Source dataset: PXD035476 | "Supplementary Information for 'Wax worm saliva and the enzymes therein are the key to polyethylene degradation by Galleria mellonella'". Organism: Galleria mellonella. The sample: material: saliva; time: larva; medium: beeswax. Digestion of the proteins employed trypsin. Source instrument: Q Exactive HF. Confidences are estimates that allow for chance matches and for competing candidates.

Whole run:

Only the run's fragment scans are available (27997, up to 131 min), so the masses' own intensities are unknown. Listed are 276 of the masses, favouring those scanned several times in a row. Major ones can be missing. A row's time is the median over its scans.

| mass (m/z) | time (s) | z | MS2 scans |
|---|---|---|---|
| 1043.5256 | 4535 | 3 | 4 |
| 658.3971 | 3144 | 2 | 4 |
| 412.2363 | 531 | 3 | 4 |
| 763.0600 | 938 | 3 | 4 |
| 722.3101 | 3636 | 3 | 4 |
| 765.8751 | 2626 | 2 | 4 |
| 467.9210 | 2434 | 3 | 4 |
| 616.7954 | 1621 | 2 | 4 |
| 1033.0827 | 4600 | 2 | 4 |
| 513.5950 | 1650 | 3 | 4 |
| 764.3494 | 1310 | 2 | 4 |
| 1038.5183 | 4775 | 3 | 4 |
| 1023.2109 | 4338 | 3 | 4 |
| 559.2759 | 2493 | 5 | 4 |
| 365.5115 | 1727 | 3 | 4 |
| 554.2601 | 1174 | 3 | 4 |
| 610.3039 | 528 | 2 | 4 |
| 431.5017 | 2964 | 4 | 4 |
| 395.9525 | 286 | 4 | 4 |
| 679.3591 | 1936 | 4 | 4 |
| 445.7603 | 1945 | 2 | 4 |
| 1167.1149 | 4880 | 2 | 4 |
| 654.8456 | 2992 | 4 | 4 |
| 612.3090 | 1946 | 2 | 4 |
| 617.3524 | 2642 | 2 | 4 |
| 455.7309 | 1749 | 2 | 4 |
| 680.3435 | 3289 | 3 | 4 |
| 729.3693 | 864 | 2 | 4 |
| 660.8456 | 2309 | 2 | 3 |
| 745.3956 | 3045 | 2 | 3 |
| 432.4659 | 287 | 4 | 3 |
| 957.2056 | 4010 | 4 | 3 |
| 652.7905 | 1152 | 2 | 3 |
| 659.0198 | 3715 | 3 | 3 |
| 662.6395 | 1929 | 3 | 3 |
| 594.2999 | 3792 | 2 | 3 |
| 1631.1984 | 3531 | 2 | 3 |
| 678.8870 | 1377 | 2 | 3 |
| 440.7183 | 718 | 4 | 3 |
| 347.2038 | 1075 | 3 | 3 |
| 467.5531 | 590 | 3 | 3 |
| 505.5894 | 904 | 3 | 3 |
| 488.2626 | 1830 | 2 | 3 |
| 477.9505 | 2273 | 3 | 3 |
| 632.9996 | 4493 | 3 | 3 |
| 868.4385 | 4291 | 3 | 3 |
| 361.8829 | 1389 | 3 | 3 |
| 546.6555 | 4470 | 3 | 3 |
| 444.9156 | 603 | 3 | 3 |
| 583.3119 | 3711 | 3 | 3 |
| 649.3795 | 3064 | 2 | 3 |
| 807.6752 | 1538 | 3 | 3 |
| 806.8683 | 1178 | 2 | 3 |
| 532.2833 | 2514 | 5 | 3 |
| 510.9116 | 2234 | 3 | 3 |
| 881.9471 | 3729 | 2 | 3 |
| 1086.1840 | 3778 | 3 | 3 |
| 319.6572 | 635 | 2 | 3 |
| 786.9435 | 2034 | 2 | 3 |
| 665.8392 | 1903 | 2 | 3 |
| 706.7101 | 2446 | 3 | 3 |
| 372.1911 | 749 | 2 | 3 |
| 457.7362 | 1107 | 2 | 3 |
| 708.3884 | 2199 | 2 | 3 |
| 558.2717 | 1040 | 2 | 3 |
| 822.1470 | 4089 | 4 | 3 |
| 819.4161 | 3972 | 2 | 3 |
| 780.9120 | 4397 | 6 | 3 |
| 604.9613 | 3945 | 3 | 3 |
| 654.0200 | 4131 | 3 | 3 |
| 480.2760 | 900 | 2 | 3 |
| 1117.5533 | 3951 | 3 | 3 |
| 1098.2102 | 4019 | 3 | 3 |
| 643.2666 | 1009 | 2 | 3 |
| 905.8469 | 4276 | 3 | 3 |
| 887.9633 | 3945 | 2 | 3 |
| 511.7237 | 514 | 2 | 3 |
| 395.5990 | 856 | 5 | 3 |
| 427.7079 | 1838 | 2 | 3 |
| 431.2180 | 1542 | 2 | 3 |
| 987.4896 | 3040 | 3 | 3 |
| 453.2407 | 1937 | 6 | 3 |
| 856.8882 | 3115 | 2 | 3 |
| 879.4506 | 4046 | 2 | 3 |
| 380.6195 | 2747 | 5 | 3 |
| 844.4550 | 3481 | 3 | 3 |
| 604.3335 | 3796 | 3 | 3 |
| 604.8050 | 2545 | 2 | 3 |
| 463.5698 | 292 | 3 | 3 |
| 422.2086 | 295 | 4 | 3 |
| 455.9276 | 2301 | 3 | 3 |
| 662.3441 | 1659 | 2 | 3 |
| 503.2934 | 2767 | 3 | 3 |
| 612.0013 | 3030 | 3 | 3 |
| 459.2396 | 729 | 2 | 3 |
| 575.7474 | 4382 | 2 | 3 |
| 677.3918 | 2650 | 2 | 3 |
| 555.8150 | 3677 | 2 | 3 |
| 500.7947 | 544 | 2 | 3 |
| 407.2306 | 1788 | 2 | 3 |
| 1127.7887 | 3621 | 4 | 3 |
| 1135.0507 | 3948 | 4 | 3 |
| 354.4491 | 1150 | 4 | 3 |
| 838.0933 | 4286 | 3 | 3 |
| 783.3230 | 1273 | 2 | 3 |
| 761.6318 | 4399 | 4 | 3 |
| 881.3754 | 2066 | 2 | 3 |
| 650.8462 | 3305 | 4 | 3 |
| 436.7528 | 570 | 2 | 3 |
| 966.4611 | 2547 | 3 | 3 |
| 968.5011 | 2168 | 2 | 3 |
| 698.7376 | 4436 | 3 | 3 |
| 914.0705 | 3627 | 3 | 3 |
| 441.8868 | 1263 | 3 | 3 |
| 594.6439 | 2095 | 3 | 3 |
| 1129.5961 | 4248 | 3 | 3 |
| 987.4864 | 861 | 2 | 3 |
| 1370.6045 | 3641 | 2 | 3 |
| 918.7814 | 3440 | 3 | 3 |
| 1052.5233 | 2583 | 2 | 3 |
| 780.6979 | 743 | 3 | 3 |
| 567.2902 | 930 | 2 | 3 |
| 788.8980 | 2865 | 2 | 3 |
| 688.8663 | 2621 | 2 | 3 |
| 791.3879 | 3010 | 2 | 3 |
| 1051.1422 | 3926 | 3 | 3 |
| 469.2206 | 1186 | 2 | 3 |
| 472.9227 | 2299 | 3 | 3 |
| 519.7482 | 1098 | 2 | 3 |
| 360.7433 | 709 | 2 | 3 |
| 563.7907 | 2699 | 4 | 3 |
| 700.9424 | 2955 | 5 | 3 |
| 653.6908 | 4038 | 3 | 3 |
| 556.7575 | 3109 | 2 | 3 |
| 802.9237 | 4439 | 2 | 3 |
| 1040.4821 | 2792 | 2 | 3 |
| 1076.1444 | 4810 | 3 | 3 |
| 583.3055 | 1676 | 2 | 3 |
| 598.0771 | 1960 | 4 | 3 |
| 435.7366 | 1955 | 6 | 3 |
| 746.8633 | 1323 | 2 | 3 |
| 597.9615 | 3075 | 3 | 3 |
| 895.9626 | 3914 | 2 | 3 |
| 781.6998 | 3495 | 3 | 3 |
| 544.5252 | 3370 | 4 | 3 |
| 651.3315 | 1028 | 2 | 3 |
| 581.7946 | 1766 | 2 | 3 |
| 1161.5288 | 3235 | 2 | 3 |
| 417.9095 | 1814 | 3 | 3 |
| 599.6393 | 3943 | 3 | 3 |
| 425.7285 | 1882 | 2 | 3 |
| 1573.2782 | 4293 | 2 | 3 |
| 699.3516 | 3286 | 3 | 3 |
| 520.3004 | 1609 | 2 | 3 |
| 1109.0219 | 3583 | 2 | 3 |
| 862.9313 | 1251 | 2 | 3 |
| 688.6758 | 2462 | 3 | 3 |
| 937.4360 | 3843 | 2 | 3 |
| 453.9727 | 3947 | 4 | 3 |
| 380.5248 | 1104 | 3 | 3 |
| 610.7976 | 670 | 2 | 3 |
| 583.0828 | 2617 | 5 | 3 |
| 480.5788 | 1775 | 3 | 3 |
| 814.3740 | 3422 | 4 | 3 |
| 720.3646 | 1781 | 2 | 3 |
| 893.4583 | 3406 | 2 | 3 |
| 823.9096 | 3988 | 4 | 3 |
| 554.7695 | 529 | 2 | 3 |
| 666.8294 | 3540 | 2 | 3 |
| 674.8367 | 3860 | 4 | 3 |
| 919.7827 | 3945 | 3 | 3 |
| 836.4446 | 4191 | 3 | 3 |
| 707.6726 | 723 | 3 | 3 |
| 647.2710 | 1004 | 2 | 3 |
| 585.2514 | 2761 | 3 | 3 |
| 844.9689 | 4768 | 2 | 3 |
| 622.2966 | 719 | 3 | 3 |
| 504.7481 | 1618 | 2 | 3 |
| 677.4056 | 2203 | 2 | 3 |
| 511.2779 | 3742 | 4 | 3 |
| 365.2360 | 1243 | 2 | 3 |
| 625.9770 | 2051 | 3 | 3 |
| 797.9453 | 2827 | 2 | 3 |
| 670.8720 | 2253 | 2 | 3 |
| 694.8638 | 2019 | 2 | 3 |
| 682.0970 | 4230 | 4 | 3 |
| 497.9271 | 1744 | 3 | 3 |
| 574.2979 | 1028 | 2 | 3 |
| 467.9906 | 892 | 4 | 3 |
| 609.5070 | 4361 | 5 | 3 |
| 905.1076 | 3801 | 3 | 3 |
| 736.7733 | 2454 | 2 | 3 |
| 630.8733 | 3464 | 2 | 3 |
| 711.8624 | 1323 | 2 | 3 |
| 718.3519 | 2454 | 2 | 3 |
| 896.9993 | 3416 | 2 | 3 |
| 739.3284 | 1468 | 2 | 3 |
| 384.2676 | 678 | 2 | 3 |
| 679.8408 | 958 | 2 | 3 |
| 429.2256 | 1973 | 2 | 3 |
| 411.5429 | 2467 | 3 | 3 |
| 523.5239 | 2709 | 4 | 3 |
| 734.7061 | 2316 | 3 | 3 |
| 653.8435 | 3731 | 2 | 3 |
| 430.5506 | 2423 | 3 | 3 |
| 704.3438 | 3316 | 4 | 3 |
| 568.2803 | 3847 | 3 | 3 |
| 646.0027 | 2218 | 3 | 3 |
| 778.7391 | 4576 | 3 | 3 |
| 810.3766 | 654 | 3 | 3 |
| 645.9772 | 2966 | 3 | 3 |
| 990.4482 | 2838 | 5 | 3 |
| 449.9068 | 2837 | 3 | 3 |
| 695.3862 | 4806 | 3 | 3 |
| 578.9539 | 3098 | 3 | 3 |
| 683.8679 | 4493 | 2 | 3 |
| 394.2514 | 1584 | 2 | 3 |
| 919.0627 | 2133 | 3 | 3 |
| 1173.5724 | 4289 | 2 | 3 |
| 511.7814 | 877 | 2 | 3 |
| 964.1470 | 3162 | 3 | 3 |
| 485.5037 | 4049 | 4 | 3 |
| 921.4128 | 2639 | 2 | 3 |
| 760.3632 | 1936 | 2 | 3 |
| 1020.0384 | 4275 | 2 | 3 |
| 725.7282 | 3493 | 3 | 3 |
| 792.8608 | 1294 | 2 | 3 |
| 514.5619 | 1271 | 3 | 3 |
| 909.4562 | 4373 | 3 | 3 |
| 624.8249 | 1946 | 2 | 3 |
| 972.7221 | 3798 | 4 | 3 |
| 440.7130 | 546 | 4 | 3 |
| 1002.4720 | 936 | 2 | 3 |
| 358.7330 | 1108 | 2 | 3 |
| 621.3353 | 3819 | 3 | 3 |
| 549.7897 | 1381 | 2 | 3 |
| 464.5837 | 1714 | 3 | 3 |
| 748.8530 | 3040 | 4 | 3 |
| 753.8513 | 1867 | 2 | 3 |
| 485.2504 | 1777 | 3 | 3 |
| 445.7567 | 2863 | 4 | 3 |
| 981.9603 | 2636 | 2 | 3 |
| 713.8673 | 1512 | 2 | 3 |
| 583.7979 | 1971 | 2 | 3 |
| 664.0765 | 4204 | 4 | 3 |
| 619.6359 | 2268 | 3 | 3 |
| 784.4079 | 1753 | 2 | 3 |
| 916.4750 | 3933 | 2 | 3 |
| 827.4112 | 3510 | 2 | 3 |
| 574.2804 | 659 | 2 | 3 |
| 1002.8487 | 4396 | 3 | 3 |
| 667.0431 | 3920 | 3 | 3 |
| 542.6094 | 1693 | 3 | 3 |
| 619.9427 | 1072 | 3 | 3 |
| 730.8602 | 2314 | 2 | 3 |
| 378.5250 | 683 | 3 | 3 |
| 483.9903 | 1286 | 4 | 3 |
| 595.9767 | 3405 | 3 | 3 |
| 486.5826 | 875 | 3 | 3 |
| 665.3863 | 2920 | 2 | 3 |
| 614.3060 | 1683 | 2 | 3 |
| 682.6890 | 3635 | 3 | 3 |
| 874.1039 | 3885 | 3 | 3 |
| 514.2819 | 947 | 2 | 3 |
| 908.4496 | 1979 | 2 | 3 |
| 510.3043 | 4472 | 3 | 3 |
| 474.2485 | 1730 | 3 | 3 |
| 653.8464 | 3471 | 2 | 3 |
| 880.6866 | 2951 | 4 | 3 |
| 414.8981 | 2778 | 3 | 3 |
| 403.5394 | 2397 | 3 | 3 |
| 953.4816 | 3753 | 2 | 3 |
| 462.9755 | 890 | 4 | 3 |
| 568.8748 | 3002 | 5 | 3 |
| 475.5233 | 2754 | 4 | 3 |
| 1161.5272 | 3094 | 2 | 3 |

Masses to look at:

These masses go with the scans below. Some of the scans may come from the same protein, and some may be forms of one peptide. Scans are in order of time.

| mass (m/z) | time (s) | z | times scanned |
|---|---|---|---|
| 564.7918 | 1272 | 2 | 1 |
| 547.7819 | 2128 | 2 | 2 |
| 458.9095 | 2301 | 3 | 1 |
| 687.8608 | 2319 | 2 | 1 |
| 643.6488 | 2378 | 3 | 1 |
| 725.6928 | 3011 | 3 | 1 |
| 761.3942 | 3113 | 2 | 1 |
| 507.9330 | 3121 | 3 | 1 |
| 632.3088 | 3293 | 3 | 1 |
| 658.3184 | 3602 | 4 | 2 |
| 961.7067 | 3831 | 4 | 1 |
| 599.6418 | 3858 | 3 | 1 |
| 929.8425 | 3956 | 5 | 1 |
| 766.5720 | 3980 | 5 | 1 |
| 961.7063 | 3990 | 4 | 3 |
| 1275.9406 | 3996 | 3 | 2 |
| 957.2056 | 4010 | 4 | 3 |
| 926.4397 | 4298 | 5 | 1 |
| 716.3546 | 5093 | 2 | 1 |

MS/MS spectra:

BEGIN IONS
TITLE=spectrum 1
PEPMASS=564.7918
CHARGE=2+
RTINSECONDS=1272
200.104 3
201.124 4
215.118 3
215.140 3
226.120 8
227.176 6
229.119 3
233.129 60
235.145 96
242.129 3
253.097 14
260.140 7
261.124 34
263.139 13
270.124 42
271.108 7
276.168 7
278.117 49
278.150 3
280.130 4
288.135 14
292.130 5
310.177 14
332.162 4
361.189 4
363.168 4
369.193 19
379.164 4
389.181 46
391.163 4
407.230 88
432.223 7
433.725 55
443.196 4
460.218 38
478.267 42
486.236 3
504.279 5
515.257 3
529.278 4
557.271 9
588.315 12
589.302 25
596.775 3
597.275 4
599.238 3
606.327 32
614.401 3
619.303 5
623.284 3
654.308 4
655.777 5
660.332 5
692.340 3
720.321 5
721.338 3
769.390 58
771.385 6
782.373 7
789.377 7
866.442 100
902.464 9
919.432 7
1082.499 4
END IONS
Potential peptides: {"VYPYQAPYK": "confident, 99%"}
Ion assignments:
m/z 200.104: QA internal
m/z 233.129: YP-CO internal
m/z 235.145: a2
m/z 261.124: YP internal
m/z 263.139: b2
m/z 292.130: YQ internal
m/z 310.177: y2
m/z 332.162: APY internal
m/z 363.168: YQA internal
m/z 389.181: PYQ internal
m/z 407.230: y3
m/z 433.725: y7^2+
m/z 460.218: PYQA internal
m/z 478.267: y4
m/z 515.257: y8^2+
m/z 557.271: PYQAP internal
m/z 589.302: y5-NH3
m/z 606.327: y5
m/z 769.390: y6
m/z 866.442: y7

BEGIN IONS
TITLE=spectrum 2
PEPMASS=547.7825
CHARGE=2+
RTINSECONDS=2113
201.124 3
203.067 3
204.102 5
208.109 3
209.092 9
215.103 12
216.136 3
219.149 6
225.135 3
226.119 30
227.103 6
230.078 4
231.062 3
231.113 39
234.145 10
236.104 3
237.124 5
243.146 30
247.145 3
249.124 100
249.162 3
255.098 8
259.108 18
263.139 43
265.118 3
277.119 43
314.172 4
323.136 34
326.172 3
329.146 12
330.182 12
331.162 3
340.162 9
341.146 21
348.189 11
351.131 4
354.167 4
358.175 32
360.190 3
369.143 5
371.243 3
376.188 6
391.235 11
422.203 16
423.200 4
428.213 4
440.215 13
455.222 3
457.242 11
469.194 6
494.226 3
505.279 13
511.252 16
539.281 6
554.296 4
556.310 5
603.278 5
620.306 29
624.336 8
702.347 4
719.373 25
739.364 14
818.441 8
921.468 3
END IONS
Potential peptides: {"EFVVDNKPF": "confident, 99%"}
Ion assignments:
m/z 215.103: VD internal
m/z 219.149: FV-CO internal
m/z 230.078: DN internal
m/z 243.146: NK internal
m/z 247.145: FV internal
m/z 249.124: a2
m/z 259.108: b2-H2O
m/z 263.139: y2
m/z 277.119: b2
m/z 314.172: VVD internal
m/z 329.146: VDN internal
m/z 348.189: a3
m/z 358.175: b3-H2O
m/z 360.190: y6^2+
m/z 376.188: b3
m/z 391.235: y3
m/z 428.213: VVDN internal
m/z 455.222: DNKP internal
m/z 457.242: b4-H2O
m/z 505.279: y4
m/z 603.278: y5-NH3
m/z 620.306: y5
m/z 702.347: y6-NH3
m/z 719.373: y6
m/z 818.441: y7

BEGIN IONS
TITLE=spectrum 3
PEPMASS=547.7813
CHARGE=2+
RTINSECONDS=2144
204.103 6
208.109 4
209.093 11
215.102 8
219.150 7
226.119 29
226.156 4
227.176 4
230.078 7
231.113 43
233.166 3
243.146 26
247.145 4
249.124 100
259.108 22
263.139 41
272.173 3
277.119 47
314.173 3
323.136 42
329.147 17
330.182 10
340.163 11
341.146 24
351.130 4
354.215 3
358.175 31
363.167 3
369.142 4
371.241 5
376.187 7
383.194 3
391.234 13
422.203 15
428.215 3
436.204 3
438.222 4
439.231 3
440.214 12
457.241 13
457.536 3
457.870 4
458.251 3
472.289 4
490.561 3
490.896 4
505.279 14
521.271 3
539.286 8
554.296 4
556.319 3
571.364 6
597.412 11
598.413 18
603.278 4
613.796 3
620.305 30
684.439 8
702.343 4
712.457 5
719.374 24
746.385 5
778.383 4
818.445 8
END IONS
Same precursor as scan 2. Shared peaks include scan 2's b2, b3, y2, y3, y4, y5, y6 and y7.
Potential peptides: {"EFVVDNKPF": "confident, 99%"}
Ion assignments:
m/z 215.102: VD internal
m/z 219.150: FV-CO internal
m/z 226.156: KP internal
m/z 230.078: DN internal
m/z 243.146: NK internal
m/z 247.145: FV internal
m/z 249.124: a2
m/z 259.108: b2-H2O
m/z 263.139: y2
m/z 277.119: b2
m/z 314.173: VVD internal
m/z 329.147: VDN internal
m/z 358.175: b3-H2O
m/z 376.187: b3
m/z 391.234: y3
m/z 428.215: VVDN internal
m/z 457.241: b4-H2O
m/z 505.279: y4
m/z 603.278: y5-NH3
m/z 620.305: y5
m/z 702.343: y6-NH3
m/z 719.374: y6
m/z 818.445: y7

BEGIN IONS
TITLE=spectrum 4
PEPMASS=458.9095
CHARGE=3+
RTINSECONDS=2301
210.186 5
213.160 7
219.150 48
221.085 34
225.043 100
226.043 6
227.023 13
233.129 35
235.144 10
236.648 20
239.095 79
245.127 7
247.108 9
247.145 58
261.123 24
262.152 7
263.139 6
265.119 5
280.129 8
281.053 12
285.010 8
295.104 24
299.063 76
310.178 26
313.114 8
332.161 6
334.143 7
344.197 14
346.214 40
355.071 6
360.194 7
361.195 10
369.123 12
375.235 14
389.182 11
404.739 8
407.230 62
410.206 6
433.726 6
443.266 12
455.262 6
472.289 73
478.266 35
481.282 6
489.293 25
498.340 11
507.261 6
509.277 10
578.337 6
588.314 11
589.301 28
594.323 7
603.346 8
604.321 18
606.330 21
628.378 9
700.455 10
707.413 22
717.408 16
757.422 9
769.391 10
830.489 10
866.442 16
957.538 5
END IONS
Compared with scan 1, the neutral mass is about 246.14 Da heavier. Recurring here: that scan's y2, y3, y4, y7 and y7^2+. Shifted by that mass: scan 1's b2 to 509.277 (b4 here).
Potential peptides: {"VFVYPYQAPYK": "confident, 99%"}
Ion assignments:
m/z 219.150: a2
m/z 247.145: b2
m/z 310.178: y2
m/z 332.161: APY internal
m/z 346.214: b3
m/z 360.194: VYP internal
m/z 389.182: PYQ internal
m/z 407.230: y3
m/z 410.206: FVY internal
m/z 433.726: y7^2+
m/z 478.266: y4
m/z 481.282: a4
m/z 507.261: FVYP internal
m/z 509.277: b4
m/z 578.337: a5
m/z 588.314: b5-H2O
m/z 589.301: y5-NH3
m/z 606.330: b5
m/z 769.391: b6
m/z 866.442: y7

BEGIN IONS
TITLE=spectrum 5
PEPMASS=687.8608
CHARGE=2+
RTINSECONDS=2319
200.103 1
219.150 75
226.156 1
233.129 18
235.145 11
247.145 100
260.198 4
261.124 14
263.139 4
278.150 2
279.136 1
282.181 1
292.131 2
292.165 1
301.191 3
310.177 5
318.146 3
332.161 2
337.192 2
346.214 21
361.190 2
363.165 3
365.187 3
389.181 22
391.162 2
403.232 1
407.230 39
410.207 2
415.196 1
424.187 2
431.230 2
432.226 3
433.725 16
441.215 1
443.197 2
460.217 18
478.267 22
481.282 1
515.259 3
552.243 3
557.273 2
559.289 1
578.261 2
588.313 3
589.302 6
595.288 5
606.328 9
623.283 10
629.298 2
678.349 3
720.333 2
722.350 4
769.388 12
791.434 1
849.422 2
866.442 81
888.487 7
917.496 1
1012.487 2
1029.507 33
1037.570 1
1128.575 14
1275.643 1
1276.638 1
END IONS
The same neutral mass as scan 4, at another charge and at about the same time. The peaks in common include that scan's b3, b5, b6, y2, y3, y4, y7 and y7^2+.
Potential peptides: {"VFVYPYQAPYK": "confident, 99%"}
Ion assignments:
m/z 200.103: QA internal
m/z 219.150: a2
m/z 233.129: YP-CO internal
m/z 235.145: VY-CO internal
m/z 247.145: b2
m/z 261.124: YP internal
m/z 263.139: VY internal
m/z 292.131: YQ internal
m/z 292.165: y2-H2O
m/z 310.177: y2
m/z 332.161: APY internal
m/z 346.214: b3
m/z 363.165: YQA internal
m/z 389.181: PYQ internal
m/z 407.230: y3
m/z 410.207: FVY internal
m/z 424.187: YPY internal
m/z 433.725: y7^2+
m/z 460.217: PYQA internal
m/z 478.267: y4
m/z 515.259: y8^2+
m/z 552.243: YPYQ internal
m/z 557.273: PYQAP internal
m/z 589.302: y5-NH3
m/z 606.328: b5
m/z 720.333: PYQAPY internal
m/z 769.388: b6
m/z 849.422: y7-NH3
m/z 866.442: y7
m/z 1012.487: y8-NH3
m/z 1029.507: y8
m/z 1128.575: y9
m/z 1275.643: y10
m/z 1276.638: y10 M+1

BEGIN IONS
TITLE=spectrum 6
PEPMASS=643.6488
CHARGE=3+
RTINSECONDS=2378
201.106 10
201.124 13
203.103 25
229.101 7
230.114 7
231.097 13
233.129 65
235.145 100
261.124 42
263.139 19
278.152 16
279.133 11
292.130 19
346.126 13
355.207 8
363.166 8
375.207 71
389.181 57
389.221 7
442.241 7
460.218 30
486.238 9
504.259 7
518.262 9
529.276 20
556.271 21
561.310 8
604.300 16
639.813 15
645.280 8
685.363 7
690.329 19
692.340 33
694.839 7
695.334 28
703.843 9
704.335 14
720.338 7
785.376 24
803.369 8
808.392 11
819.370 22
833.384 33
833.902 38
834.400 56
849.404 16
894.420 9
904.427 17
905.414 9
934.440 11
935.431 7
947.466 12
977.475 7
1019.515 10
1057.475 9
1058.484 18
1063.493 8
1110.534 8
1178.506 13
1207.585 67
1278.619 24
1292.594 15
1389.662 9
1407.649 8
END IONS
Relative to scan 1, the neutral mass is about 800.36 Da heavier. The peaks in common include that scan's b2. Shifted by that mass, divided by the ion's charge: scan 1's y2 to 1110.534 (y8 here), y3 to 1207.585 (y9 here), y4 to 1278.619 (y10 here), y7^2+ to 833.902 (y13^2+ here).
Potential peptides: {"VYPYQAPYKEWEPMK": "confident, 99%"}
Ion assignments:
m/z 201.106: PM-CO internal
m/z 229.101: PM internal
m/z 235.145: a2
m/z 261.124: y2-NH3
m/z 263.139: b2
m/z 278.152: y2
m/z 292.130: YQ internal
m/z 363.166: YQA internal
m/z 375.207: y3
m/z 389.181: PYQ internal
m/z 389.221: PYK internal
m/z 460.218: PYQA internal
m/z 486.238: y4-H2O
m/z 518.262: PYKE internal
m/z 556.271: y13^3+
m/z 604.300: y9^2+
m/z 639.813: y10^2+
m/z 690.329: y5
m/z 694.839: y11-H2O^2+
m/z 695.334: y11-NH3^2+
m/z 703.843: y11^2+
m/z 704.335: b6-H2O
m/z 720.338: PYQAPY internal
m/z 785.376: y12^2+
m/z 819.370: y6
m/z 833.384: PYKEWE internal
m/z 833.902: y13^2+
m/z 834.400: y13^2+ M+1
m/z 947.466: y7
m/z 1110.534: y8
m/z 1207.585: y9
m/z 1278.619: y10
m/z 1389.662: y11-NH3

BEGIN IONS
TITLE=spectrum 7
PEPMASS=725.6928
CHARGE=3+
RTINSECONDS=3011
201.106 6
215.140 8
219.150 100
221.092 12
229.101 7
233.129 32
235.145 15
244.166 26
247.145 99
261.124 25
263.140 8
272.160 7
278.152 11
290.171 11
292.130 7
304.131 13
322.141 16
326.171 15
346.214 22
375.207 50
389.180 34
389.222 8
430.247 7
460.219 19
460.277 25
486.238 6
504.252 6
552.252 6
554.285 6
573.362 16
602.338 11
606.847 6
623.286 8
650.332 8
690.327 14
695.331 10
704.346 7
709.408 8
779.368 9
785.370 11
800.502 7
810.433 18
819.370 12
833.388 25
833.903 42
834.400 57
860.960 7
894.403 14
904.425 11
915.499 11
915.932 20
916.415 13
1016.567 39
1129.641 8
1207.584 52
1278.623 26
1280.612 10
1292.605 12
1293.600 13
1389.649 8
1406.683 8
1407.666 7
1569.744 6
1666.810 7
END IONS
Against scan 6, this peptide measures about 246.13 Da heavier. Recurring here: scan 6's y2, y3, y5, y6, y9, y10, y12^2+ and y13^2+.
Potential peptides: {"VFVYPYQAPYKEWEPMK": "confident, 99%"}
Ion assignments:
m/z 201.106: PM-CO internal
m/z 219.150: a2
m/z 229.101: PM internal
m/z 235.145: VY-CO internal
m/z 247.145: b2
m/z 261.124: y2-NH3
m/z 263.140: VY internal
m/z 278.152: y2
m/z 292.130: YQ internal
m/z 346.214: b3
m/z 375.207: y3
m/z 389.180: PYQ internal
m/z 389.222: PYK internal
m/z 460.219: PYQA internal
m/z 486.238: y4-H2O
m/z 504.252: y4
m/z 690.327: y5
m/z 695.331: y11-NH3^2+
m/z 704.346: PYKEW internal
m/z 785.370: y12^2+
m/z 819.370: y6
m/z 833.388: PYKEWE internal
m/z 833.903: y13^2+
m/z 834.400: y13^2+ M+1
m/z 1207.584: y9
m/z 1278.623: y10
m/z 1389.649: y11-NH3
m/z 1406.683: y11
m/z 1569.744: y12
m/z 1666.810: y13

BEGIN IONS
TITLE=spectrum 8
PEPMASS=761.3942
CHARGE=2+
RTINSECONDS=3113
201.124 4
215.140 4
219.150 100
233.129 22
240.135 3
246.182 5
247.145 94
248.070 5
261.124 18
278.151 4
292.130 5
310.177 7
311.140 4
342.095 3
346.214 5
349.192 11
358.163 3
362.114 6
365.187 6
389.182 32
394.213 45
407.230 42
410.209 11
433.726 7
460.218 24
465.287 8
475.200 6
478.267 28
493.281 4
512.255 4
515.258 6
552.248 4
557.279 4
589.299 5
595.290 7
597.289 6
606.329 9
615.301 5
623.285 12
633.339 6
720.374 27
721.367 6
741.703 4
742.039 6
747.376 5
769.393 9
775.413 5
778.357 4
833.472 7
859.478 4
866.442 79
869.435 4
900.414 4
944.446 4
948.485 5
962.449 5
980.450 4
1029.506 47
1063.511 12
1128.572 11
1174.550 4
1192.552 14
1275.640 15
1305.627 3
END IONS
Compared with scan 5, the neutral mass is about 147.07 Da heavier. Shared peaks include scan 5's y3, y4, y7, y7^2+, y8, y8^2+, y9 and y10. Shifted by that mass: scan 5's b2 to 394.213 (b3 here), b3 to 493.281 (b4 here).
Potential peptides: {"FVFVYPYQAPYK": "confident, 99%"}
Ion assignments:
m/z 219.150: a2
m/z 233.129: YP-CO internal
m/z 247.145: b2
m/z 261.124: YP internal
m/z 292.130: YQ internal
m/z 310.177: y2
m/z 346.214: VFV internal
m/z 389.182: PYQ internal
m/z 394.213: b3
m/z 407.230: y3
m/z 410.209: FVY internal
m/z 433.726: y7^2+
m/z 460.218: PYQA internal
m/z 465.287: a4
m/z 478.267: y4
m/z 493.281: b4
m/z 515.258: y8^2+
m/z 552.248: YPYQ internal
m/z 589.299: y5-NH3
m/z 606.329: y5
m/z 769.393: y6
m/z 866.442: y7
m/z 1029.506: y8
m/z 1128.572: y9
m/z 1275.640: y10

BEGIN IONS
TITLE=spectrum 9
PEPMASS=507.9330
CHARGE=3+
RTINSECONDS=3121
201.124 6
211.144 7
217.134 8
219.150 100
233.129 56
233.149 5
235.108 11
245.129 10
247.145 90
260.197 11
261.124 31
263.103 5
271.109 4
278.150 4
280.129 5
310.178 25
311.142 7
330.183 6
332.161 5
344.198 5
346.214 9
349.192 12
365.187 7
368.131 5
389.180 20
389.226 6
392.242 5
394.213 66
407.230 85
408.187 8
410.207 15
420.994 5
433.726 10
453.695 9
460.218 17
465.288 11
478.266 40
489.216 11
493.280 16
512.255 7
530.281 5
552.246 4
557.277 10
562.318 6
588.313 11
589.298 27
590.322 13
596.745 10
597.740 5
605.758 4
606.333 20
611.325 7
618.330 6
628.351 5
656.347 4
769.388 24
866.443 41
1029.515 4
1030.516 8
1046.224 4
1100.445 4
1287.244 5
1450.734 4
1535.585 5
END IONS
Same neutral mass as scan 8, at another charge and at about the same time. Shared peaks include scan 8's y2, y3, y4, y5, y6, y7, y7^2+ and y8.
Potential peptides: {"FVFVYPYQAPYK": "confident, 99%"}
Ion assignments:
m/z 219.150: a2
m/z 233.129: YP-CO internal
m/z 247.145: b2
m/z 261.124: YP internal
m/z 310.178: y2
m/z 332.161: APY internal
m/z 346.214: VFV internal
m/z 389.180: PYQ internal
m/z 394.213: b3
m/z 407.230: y3
m/z 410.207: FVY internal
m/z 433.726: y7^2+
m/z 460.218: PYQA internal
m/z 465.288: a4
m/z 478.266: y4
m/z 493.280: b4
m/z 552.246: YPYQ internal
m/z 557.277: PYQAP internal
m/z 589.298: y5-NH3
m/z 606.333: y5
m/z 628.351: a5
m/z 656.347: b5
m/z 769.388: y6
m/z 866.443: y7
m/z 1029.515: y8

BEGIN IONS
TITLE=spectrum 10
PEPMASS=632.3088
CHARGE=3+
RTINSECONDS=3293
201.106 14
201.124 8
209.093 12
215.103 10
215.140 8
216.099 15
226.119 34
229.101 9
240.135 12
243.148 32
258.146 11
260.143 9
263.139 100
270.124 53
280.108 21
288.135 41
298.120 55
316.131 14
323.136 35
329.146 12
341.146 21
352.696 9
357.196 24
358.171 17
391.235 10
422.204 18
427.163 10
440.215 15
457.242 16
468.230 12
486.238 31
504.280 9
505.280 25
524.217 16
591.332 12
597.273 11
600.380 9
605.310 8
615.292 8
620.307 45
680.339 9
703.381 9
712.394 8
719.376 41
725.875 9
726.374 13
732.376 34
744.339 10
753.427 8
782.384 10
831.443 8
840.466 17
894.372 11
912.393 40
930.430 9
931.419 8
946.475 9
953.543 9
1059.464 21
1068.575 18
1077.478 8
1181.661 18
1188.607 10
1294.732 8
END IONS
Against scan 2, the neutral mass is about 800.35 Da heavier. The peaks in common include that scan's y2, y3, y4, y5 and y6. Shifted by that mass: scan 2's b2 to 1077.478 (b8 here).
Potential peptides: {"EWEPMKEFVVDNKPF": "confident, 99%"}
Ion assignments:
m/z 263.139: y2
m/z 288.135: a2
m/z 298.120: b2-H2O
m/z 316.131: b2
m/z 329.146: VDN internal
m/z 357.196: PMK internal
m/z 358.171: DNK internal
m/z 391.235: y3
m/z 427.163: b3-H2O
m/z 457.242: VDNK internal
m/z 486.238: EPMK internal
m/z 505.280: y4
m/z 524.217: b4-H2O
m/z 620.307: y5
m/z 719.376: y6
m/z 725.875: y12^2+
m/z 726.374: y12^2+ M+1
m/z 732.376: PMKEFV internal
m/z 744.339: b12-NH3^2+
m/z 912.393: b7-H2O
m/z 1059.464: b8-H2O
m/z 1077.478: b8

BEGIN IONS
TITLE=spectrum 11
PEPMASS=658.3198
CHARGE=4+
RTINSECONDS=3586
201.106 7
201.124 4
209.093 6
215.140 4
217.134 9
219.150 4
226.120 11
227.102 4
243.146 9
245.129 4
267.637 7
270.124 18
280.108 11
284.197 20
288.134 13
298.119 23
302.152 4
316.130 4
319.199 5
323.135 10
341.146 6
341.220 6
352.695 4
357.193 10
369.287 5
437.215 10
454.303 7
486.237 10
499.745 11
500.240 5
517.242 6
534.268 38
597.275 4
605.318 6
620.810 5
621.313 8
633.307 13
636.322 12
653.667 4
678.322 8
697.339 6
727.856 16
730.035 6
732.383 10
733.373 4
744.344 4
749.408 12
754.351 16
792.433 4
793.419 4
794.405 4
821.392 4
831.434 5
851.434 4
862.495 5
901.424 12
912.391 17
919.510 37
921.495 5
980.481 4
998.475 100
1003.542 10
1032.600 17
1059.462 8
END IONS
Potential peptides: {"EWEPMKEFVVDNKPFGYPFDR": "confident, 99%"}
Ion assignments:
m/z 209.093: EP-H2O internal
m/z 217.134: PF-CO internal
m/z 227.102: EP internal
m/z 243.146: NK internal
m/z 245.129: PF internal
m/z 267.637: y4^2+
m/z 288.134: a2
m/z 298.119: b2-H2O
m/z 302.152: PFG internal
m/z 316.130: b2
m/z 357.193: PMK internal
m/z 437.215: y3
m/z 486.237: EPMK internal
m/z 499.745: y8^2+
m/z 517.242: y4-NH3
m/z 534.268: y4
m/z 620.810: y10^2+
m/z 633.307: PMKEF internal
m/z 678.322: y11^2+
m/z 697.339: y5
m/z 727.856: y12^2+
m/z 754.351: y6
m/z 901.424: y7
m/z 912.391: b7-H2O
m/z 998.475: y8
m/z 1059.462: b8-H2O

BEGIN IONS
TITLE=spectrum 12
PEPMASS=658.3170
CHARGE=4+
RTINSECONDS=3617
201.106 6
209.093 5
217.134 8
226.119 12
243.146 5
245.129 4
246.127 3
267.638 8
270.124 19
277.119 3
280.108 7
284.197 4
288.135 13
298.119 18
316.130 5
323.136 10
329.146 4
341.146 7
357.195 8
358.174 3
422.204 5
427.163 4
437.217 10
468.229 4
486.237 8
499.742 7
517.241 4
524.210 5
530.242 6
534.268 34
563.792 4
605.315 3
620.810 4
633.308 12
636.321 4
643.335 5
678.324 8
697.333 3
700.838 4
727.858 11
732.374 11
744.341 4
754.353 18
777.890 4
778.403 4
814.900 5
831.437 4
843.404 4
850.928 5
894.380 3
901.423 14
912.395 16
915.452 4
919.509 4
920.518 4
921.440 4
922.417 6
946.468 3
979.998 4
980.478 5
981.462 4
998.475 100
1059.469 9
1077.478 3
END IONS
The same precursor as scan 11. The peaks in common include scan 11's y5, y6, y7, y8, y8^2+, y10^2+, y11^2+ and y12^2+.
Potential peptides: {"EWEPMKEFVVDNKPFGYPFDR": "confident, 99%"}
Ion assignments:
m/z 217.134: PF-CO internal
m/z 243.146: NK internal
m/z 245.129: PF internal
m/z 267.638: y4^2+
m/z 277.119: EF internal
m/z 288.135: a2
m/z 298.119: b2-H2O
m/z 316.130: b2
m/z 329.146: VDN internal
m/z 357.195: PMK internal
m/z 358.174: DNK internal
m/z 427.163: b3-H2O
m/z 437.217: y3
m/z 486.237: EPMK internal
m/z 499.742: y8^2+
m/z 517.241: y4-NH3
m/z 534.268: y4
m/z 563.792: y9^2+
m/z 620.810: y10^2+
m/z 633.308: PMKEF internal
m/z 678.324: y11^2+
m/z 697.333: y5
m/z 727.858: y12^2+
m/z 732.374: PMKEFV internal
m/z 754.353: y6
m/z 850.928: y14^2+
m/z 901.423: y7
m/z 912.395: b7-H2O
m/z 915.452: y15^2+
m/z 998.475: y8
m/z 1059.469: b8-H2O
m/z 1077.478: b8

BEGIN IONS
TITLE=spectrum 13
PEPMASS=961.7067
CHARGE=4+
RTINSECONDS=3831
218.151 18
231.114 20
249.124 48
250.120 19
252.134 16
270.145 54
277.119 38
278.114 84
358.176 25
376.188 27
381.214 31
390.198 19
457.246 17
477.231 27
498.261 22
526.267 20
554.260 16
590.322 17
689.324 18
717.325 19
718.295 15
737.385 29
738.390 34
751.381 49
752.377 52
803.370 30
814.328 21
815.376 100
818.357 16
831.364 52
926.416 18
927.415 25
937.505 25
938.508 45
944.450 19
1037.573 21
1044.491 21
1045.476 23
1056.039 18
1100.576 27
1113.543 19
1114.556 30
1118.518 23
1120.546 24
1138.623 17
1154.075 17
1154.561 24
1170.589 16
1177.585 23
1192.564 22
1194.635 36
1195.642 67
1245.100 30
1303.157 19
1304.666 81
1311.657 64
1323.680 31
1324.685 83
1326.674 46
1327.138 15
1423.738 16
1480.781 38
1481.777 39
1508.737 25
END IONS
Potential peptides: {"EFVVDNKPFGYPFDRPVTESYYFTQPNM(ox)YFK selected as M+2": "tentative, 50%", "EFVVDN(deam)KPFGYPFDRPVTESYYFTQPNM(ox)YFK selected as M+1": "doubtful, 10%"}
A deamidated peptide is hard to tell from a heavier isotope of the unmodified one.
Ion assignments (top candidate):
m/z 249.124: a2
m/z 277.119: b2
m/z 358.176: b3-H2O
m/z 376.188: b3
m/z 457.246: y3
m/z 751.381: y6-CH4SO
m/z 752.377: y6-CH4SO M+1
m/z 815.376: y6
m/z 926.416: y7-NH3
m/z 927.415: y7-NH3 M+1
m/z 1044.491: y8
m/z 1154.561: b20-NH3^2+

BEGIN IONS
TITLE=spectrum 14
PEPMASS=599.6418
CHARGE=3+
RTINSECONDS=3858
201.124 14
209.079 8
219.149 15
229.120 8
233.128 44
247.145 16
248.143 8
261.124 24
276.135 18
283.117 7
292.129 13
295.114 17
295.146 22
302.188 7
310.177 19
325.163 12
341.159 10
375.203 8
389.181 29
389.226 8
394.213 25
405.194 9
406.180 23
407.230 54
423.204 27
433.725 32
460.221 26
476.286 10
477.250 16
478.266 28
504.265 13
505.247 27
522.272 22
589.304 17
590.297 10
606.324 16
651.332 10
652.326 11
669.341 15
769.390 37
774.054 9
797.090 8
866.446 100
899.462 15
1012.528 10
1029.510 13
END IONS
Relative to scan 9, this peptide measures about 275.13 Da heavier. The peaks in common include scan 9's y2, y3, y4, y5, y6, y7, y7^2+ and y8. Shifted by that mass: scan 9's b2 to 522.272 (b4 here), b3 to 669.341 (b5 here).
Potential peptides: {"QFFVFVYPYQAPYK": "confident, 99%"}
Ion assignments:
m/z 219.149: FV-CO internal
m/z 233.128: YP-CO internal
m/z 247.145: FV internal
m/z 248.143: a2
m/z 261.124: YP internal
m/z 276.135: b2
m/z 292.129: YQ internal
m/z 295.146: FF internal
m/z 310.177: y2
m/z 389.181: PYQ internal
m/z 394.213: FFV internal
m/z 405.194: b3-H2O
m/z 406.180: b3-NH3
m/z 407.230: y3
m/z 423.204: b3
m/z 433.725: y7^2+
m/z 460.221: PYQA internal
m/z 478.266: y4
m/z 504.265: b4-H2O
m/z 505.247: b4-NH3
m/z 522.272: b4
m/z 589.304: y5-NH3
m/z 606.324: y5
m/z 651.332: b5-H2O
m/z 669.341: b5
m/z 769.390: y6
m/z 866.446: y7
m/z 1029.510: y8

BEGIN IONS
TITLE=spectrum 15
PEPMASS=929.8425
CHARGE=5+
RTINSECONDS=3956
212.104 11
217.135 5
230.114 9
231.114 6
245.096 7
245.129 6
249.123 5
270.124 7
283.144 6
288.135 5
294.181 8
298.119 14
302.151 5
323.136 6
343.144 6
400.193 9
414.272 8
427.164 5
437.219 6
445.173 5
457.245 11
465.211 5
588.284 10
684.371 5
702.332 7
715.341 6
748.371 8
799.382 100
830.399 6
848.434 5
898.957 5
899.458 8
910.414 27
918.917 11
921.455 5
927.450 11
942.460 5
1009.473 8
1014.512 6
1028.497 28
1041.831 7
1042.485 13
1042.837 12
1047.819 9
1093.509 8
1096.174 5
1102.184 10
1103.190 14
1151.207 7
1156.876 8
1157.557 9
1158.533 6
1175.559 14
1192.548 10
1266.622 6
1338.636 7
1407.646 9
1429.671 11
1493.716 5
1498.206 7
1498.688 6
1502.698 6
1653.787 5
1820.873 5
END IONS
Potential peptides: {"EWEPM(ox)KEFVVDNKPFGYPFDRPVTESYYFTQPNMYFK selected as M+3": "fairly confident, 85%"}
Ion assignments:
m/z 212.104: PN internal
m/z 217.135: PF-CO internal
m/z 230.114: TQ internal
m/z 231.114: FT-H2O internal
m/z 245.096: PM(ox) internal
m/z 245.129: PF internal
m/z 249.123: FT internal
m/z 288.135: a2
m/z 294.181: y2
m/z 298.119: b2-H2O
m/z 302.151: PFG internal
m/z 343.144: PNM internal
m/z 400.193: y6^2+
m/z 427.164: b3-H2O
m/z 445.173: b3
m/z 457.245: y3
m/z 465.211: PFGY internal
m/z 588.284: y4
m/z 702.332: y5
m/z 748.371: PM(ox)KEFV internal
m/z 799.382: y6
m/z 910.414: y7-NH3
m/z 927.450: y7
m/z 1028.497: y8
m/z 1047.819: b26^3+
m/z 1102.184: b27^3+
m/z 1157.557: y9-H2O
m/z 1158.533: y9-NH3
m/z 1175.559: y9
m/z 1192.548: b9
m/z 1338.636: y10

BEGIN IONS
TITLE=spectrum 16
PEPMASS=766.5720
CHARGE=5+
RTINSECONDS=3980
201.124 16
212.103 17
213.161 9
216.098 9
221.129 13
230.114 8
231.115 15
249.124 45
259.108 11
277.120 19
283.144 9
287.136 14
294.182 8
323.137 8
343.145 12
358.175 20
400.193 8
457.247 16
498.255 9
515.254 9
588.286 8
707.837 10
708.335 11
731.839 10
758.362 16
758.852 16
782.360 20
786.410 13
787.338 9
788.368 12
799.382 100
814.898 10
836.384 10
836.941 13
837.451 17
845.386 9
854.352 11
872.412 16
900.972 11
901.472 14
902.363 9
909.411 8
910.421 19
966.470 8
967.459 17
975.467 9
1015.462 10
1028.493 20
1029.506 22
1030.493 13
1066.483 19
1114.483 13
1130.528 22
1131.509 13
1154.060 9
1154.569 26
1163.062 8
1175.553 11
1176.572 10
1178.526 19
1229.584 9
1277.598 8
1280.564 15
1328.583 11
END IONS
Potential peptides: {"EFVVDNKPFGYPFDRPVTESYYFTQPNMYFK selected as M+3": "fairly confident, 90%"}
Ion assignments:
m/z 249.124: a2
m/z 259.108: b2-H2O
m/z 277.120: b2
m/z 294.182: y2
m/z 343.145: PNM internal
m/z 358.175: b3-H2O
m/z 400.193: y6^2+
m/z 457.247: y3
m/z 588.286: y4
m/z 782.360: y6-NH3
m/z 799.382: y6
m/z 910.421: y7-NH3
m/z 1028.493: y8
m/z 1154.060: b20-H2O^2+
m/z 1154.569: b20-NH3^2+
m/z 1163.062: b20^2+
m/z 1175.553: y9

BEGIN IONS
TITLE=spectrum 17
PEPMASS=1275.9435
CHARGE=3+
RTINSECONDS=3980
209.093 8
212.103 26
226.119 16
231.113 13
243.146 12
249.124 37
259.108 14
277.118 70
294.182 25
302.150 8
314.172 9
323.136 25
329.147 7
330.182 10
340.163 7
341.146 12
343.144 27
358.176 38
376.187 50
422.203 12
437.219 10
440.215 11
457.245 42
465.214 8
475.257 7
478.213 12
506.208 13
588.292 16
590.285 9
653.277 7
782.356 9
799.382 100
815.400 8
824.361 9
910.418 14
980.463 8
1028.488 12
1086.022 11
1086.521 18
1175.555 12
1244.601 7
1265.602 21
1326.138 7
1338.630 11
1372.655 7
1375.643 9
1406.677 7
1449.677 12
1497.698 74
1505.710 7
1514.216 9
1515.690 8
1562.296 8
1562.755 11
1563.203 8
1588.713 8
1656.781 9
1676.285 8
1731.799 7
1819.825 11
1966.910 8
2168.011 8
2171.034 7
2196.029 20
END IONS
Potential peptides: {"EFVVDNKPFGYPFDRPVTESYYFTQPNMYFK": "confident, 99%"}
Ion assignments:
m/z 212.103: PN internal
m/z 226.119: QP internal
m/z 243.146: NK internal
m/z 249.124: a2
m/z 259.108: b2-H2O
m/z 277.118: b2
m/z 294.182: y2
m/z 302.150: PFG internal
m/z 314.172: VVD internal
m/z 329.147: VDN internal
m/z 340.163: QPN internal
m/z 343.144: PNM internal
m/z 358.176: b3-H2O
m/z 376.187: b3
m/z 440.215: y3-NH3
m/z 457.245: y3
m/z 465.214: PFGY internal
m/z 475.257: b4
m/z 506.208: PNMY internal
m/z 588.292: y4
m/z 590.285: b5
m/z 653.277: PNMYF internal
m/z 782.356: y6-NH3
m/z 799.382: y6
m/z 815.400: b7-NH3
m/z 910.418: y7-NH3
m/z 1028.488: y8
m/z 1086.022: y17^2+
m/z 1086.521: y17^2+ M+1
m/z 1175.555: y9
m/z 1244.601: b21^2+
m/z 1265.602: y20^2+
m/z 1326.138: b22^2+
m/z 1338.630: y10
m/z 1375.643: y22^2+
m/z 1497.698: y24^2+
m/z 1505.710: b25-NH3^2+
m/z 1514.216: b25^2+
m/z 1562.755: b26^2+
m/z 1588.713: y12
m/z 1676.285: y27^2+
m/z 2171.034: y17

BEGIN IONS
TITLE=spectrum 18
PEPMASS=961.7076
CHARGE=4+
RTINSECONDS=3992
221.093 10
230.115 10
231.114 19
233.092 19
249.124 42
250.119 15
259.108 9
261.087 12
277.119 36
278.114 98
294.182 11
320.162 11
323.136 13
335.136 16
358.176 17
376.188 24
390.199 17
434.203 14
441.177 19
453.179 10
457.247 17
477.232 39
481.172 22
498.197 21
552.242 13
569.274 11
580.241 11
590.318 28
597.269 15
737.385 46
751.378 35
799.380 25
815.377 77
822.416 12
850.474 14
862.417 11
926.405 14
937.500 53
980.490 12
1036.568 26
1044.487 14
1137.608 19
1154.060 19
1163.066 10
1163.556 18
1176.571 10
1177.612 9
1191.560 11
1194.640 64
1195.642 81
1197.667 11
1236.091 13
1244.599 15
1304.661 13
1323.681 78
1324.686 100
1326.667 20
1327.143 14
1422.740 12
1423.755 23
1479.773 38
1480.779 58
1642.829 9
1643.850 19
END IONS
Potential peptides: {"EFVVDNKPFGYPFDRPVTESYYFTQPNM(ox)YFK selected as M+2": "fairly confident, 90%"}
Ion assignments:
m/z 249.124: a2
m/z 259.108: b2-H2O
m/z 277.119: b2
m/z 294.182: y2
m/z 358.176: b3-H2O
m/z 376.188: b3
m/z 457.247: y3
m/z 751.378: y6-CH4SO
m/z 815.377: y6
m/z 926.405: y7-NH3
m/z 980.490: y8-CH4SO
m/z 1044.487: y8
m/z 1154.060: b20-H2O^2+
m/z 1163.066: b20^2+
m/z 1191.560: y9
m/z 1236.091: b21-NH3^2+
m/z 1244.599: b21^2+

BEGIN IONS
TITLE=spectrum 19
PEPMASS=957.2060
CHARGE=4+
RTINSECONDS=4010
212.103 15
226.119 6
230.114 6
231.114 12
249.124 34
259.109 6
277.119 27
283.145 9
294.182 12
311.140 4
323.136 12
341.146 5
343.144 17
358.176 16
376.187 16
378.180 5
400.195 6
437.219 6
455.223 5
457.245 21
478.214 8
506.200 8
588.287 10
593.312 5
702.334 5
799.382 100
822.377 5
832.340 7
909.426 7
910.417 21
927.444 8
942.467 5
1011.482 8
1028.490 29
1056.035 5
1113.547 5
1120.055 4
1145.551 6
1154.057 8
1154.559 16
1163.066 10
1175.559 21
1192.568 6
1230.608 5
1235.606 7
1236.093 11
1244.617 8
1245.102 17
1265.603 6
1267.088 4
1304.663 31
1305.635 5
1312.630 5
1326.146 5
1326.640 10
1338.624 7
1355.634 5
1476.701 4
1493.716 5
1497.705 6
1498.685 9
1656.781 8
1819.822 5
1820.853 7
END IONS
Same neutral mass as scan 17, at another charge. The peaks in common include that scan's y3, y4, y6, y8, y9, y10, y20^2+ and y24^2+.
Potential peptides: {"EFVVDNKPFGYPFDRPVTESYYFTQPNMYFK": "fairly confident, 90%"}
Ion assignments:
m/z 212.103: PN internal
m/z 226.119: QP internal
m/z 230.114: TQ internal
m/z 249.124: a2
m/z 259.109: b2-H2O
m/z 277.119: b2
m/z 283.145: YF-CO internal
m/z 294.182: y2
m/z 311.140: YF internal
m/z 343.144: PNM internal
m/z 358.176: b3-H2O
m/z 376.187: b3
m/z 400.195: y6^2+
m/z 455.223: DNKP internal
m/z 457.245: y3
m/z 588.287: y4
m/z 702.334: y5
m/z 799.382: y6
m/z 910.417: y7-NH3
m/z 927.444: y7
m/z 1028.490: y8
m/z 1154.057: b20-H2O^2+
m/z 1154.559: b20-NH3^2+
m/z 1163.066: b20^2+
m/z 1175.559: y9
m/z 1236.093: b21-NH3^2+
m/z 1265.603: y20^2+
m/z 1338.624: y10
m/z 1497.705: y24^2+

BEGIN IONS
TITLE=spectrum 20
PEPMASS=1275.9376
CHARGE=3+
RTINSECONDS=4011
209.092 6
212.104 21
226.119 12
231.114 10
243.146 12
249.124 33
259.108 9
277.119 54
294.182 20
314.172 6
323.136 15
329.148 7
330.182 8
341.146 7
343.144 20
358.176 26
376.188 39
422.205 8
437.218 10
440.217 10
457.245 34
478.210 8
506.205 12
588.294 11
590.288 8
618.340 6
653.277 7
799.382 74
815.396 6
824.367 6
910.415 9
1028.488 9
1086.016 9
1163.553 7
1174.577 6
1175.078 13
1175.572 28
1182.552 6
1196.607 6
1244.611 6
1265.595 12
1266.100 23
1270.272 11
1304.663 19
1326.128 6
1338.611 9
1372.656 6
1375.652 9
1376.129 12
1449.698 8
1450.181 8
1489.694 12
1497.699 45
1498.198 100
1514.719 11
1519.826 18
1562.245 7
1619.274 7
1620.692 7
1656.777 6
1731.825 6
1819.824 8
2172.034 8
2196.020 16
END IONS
Same neutral mass as scan 19, at another charge and at about the same time. The peaks in common include that scan's y3, y4, y6, y8, y9, y10, y20^2+ and y24^2+.
Potential peptides: {"EFVVDNKPFGYPFDRPVTESYYFTQPNMYFK": "confident, 99%"}
Ion assignments:
m/z 212.104: PN internal
m/z 226.119: QP internal
m/z 243.146: NK internal
m/z 249.124: a2
m/z 259.108: b2-H2O
m/z 277.119: b2
m/z 294.182: y2
m/z 314.172: VVD internal
m/z 329.148: VDN internal
m/z 343.144: PNM internal
m/z 358.176: b3-H2O
m/z 376.188: b3
m/z 440.217: y3-NH3
m/z 457.245: y3
m/z 506.205: PNMY internal
m/z 588.294: y4
m/z 590.288: b5
m/z 653.277: PNMYF internal
m/z 799.382: y6
m/z 815.396: b7-NH3
m/z 910.415: y7-NH3
m/z 1028.488: y8
m/z 1086.016: y17^2+
m/z 1175.572: y9
m/z 1244.611: b21^2+
m/z 1265.595: y20^2+
m/z 1266.100: y20^2+ M+1
m/z 1270.272: parent-NH3^3+
m/z 1326.128: b22^2+
m/z 1338.611: y10
m/z 1375.652: y22^2+
m/z 1450.181: b24^2+
m/z 1497.699: y24^2+
m/z 1498.198: y24^2+ M+1

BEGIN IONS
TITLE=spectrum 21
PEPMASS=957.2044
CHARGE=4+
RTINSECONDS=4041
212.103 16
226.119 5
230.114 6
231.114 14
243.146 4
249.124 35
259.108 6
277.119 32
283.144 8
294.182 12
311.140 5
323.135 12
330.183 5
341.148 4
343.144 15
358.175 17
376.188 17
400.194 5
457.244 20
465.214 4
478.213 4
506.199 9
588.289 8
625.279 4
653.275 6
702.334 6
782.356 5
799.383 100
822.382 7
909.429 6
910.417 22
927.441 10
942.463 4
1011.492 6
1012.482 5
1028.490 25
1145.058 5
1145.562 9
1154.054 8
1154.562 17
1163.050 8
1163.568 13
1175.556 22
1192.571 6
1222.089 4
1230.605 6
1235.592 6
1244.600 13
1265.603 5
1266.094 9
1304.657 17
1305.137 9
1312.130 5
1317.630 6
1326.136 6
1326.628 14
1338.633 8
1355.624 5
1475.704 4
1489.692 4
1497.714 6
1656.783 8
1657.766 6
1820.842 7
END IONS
The same neutral mass as scan 20, at another charge. The peaks in common include that scan's y3, y4, y6, y8, y9, y10, y20^2+ and y24^2+.
Potential peptides: {"EFVVDNKPFGYPFDRPVTESYYFTQPNMYFK": "fairly confident, 90%"}
Ion assignments:
m/z 212.103: PN internal
m/z 226.119: QP internal
m/z 230.114: TQ internal
m/z 243.146: NK internal
m/z 249.124: a2
m/z 259.108: b2-H2O
m/z 277.119: b2
m/z 283.144: YF-CO internal
m/z 294.182: y2
m/z 311.140: YF internal
m/z 343.144: PNM internal
m/z 358.175: b3-H2O
m/z 376.188: b3
m/z 400.194: y6^2+
m/z 457.244: y3
m/z 465.214: PFGY internal
m/z 588.289: y4
m/z 653.275: PNMYF internal
m/z 702.334: y5
m/z 782.356: y6-NH3
m/z 799.383: y6
m/z 910.417: y7-NH3
m/z 927.441: y7
m/z 1028.490: y8
m/z 1154.054: b20-H2O^2+
m/z 1154.562: b20-NH3^2+
m/z 1163.050: b20^2+
m/z 1175.556: y9
m/z 1235.592: b21-H2O^2+
m/z 1244.600: b21^2+
m/z 1265.603: y20^2+
m/z 1266.094: y20^2+ M+1
m/z 1317.630: b22-NH3^2+
m/z 1326.136: b22^2+
m/z 1326.628: b22^2+ M+1
m/z 1338.633: y10
m/z 1497.714: y24^2+

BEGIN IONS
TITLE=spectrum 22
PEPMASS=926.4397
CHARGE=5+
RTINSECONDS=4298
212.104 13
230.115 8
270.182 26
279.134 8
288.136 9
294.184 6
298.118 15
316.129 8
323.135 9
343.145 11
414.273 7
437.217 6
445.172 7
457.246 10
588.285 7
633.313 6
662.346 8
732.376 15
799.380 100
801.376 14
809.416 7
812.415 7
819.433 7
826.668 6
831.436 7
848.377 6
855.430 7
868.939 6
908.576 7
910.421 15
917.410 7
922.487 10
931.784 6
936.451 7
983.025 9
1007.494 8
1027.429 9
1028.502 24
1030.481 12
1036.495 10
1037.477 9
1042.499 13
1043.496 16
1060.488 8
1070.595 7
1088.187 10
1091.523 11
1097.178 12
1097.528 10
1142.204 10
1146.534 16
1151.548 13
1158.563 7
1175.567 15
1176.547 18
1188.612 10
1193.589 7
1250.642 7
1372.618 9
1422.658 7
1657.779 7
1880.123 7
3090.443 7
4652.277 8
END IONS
Potential peptides: {"EWEPMKEFVVDNKPFGYPFDRPVTESYYFTQPNMYFK selected as M+2": "fairly confident, 90%"}
Ion assignments:
m/z 212.104: PN internal
m/z 230.115: TQ internal
m/z 288.136: a2
m/z 294.184: y2
m/z 298.118: b2-H2O
m/z 316.129: b2
m/z 343.145: PNM internal
m/z 445.172: b3
m/z 457.246: y3
m/z 588.285: y4
m/z 633.313: PMKEF internal
m/z 732.376: PMKEFV internal
m/z 799.380: y6
m/z 801.376: b6
m/z 910.421: y7-NH3
m/z 917.410: y22^3+
m/z 1028.502: y8
m/z 1042.499: b26^3+
m/z 1097.528: b18^2+
m/z 1175.567: y9
m/z 1176.547: b9
m/z 1372.618: b11-H2O

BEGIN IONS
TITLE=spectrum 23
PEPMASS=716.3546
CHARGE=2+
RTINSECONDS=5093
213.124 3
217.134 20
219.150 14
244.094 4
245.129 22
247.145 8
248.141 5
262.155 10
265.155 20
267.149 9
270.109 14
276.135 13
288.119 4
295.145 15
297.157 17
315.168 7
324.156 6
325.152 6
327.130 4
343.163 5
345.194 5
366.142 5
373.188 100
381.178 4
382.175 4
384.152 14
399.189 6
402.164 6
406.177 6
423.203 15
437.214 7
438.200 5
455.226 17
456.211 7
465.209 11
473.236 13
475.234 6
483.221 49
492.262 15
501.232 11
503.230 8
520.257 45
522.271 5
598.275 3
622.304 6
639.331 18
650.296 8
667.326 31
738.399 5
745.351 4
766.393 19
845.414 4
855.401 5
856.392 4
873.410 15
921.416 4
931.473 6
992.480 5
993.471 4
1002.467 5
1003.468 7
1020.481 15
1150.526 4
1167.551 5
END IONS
Potential peptides: {"GTEGGVPFQFFVF": "confident, 99%"}
Ion assignments:
m/z 244.094: EGG internal
m/z 247.145: y2-H2O
m/z 265.155: y2
m/z 270.109: b3-H2O
m/z 288.119: b3
m/z 327.130: b4-H2O
m/z 343.163: EGGV internal
m/z 373.188: PFQ internal
m/z 384.152: b5-H2O
m/z 402.164: b5
m/z 423.203: FQF internal
m/z 473.236: a6
m/z 483.221: b6-H2O
m/z 501.232: b6
m/z 520.257: PFQF internal
m/z 522.271: QFFV internal
m/z 667.326: PFQFF internal
m/z 745.351: b8
m/z 766.393: PFQFFV internal
m/z 845.414: a9
m/z 855.401: b9-H2O
m/z 856.392: b9-NH3
m/z 873.410: b9
m/z 931.473: y7
m/z 992.480: a10
m/z 1002.467: b10-H2O
m/z 1020.481: b10
m/z 1150.526: b11-NH3
m/z 1167.551: b11

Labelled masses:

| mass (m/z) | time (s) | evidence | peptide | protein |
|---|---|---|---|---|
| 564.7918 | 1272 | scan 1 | VYPYQAPYK | Arylphorin-like (A0ABM3N0F0) |
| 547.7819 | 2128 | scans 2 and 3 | EFVVDNKPF | Arylphorin-like (A0ABM3N0F0) |
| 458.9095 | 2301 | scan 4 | VFVYPYQAPYK | Arylphorin-like (A0ABM3N0F0) |
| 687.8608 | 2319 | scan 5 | VFVYPYQAPYK | Arylphorin-like (A0ABM3N0F0) |
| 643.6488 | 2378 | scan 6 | VYPYQAPYKEWEPMK | Arylphorin-like (A0ABM3N0F0) |
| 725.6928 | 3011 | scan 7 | VFVYPYQAPYKEWEPMK | Arylphorin-like (A0ABM3N0F0) |
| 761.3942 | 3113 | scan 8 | FVFVYPYQAPYK | Arylphorin-like (A0ABM3N0F0) |
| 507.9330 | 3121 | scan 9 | FVFVYPYQAPYK | Arylphorin-like (A0ABM3N0F0) |
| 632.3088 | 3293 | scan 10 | EWEPMKEFVVDNKPF | Arylphorin-like (A0ABM3N0F0) |
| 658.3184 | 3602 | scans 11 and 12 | EWEPMKEFVVDNKPFGYPFDR | Arylphorin-like (A0ABM3N0F0) |
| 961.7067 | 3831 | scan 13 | EFVVDNKPFGYPFDRPVTESYYFTQPNM(ox)YFK selected as M+2 (uncertain) | Arylphorin-like (A0ABM3N0F0), if the peptide is right |
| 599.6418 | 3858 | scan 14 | QFFVFVYPYQAPYK | Arylphorin-like (A0ABM3N0F0) |
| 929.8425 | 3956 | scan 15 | EWEPM(ox)KEFVVDNKPFGYPFDRPVTESYYFTQPNMYFK selected as M+3 | Arylphorin-like (A0ABM3N0F0) |
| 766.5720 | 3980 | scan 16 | EFVVDNKPFGYPFDRPVTESYYFTQPNMYFK selected as M+3 | Arylphorin-like (A0ABM3N0F0) |
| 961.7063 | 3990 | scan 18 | EFVVDNKPFGYPFDRPVTESYYFTQPNM(ox)YFK selected as M+2 | Arylphorin-like (A0ABM3N0F0) |
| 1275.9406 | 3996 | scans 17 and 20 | EFVVDNKPFGYPFDRPVTESYYFTQPNMYFK | Arylphorin-like (A0ABM3N0F0) |
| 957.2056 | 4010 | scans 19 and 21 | EFVVDNKPFGYPFDRPVTESYYFTQPNMYFK | Arylphorin-like (A0ABM3N0F0) |
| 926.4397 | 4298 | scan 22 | EWEPMKEFVVDNKPFGYPFDRPVTESYYFTQPNMYFK selected as M+2 | Arylphorin-like (A0ABM3N0F0) |
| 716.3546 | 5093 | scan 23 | GTEGGVPFQFFVF | Arylphorin-like (A0ABM3N0F0) |

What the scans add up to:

- Scans 1, 2, 3, 4, 5, 6, 7, 8, 9, 10, 11, 12, 14, 15, 16, 17, 18, 19, 20, 21, 22 and 23: 12 peptides of Arylphorin-like (LOC113516215, A0ABM3N0F0). These scans cover residues 616-674 of its 700 residues. Scan 13 may belong here too.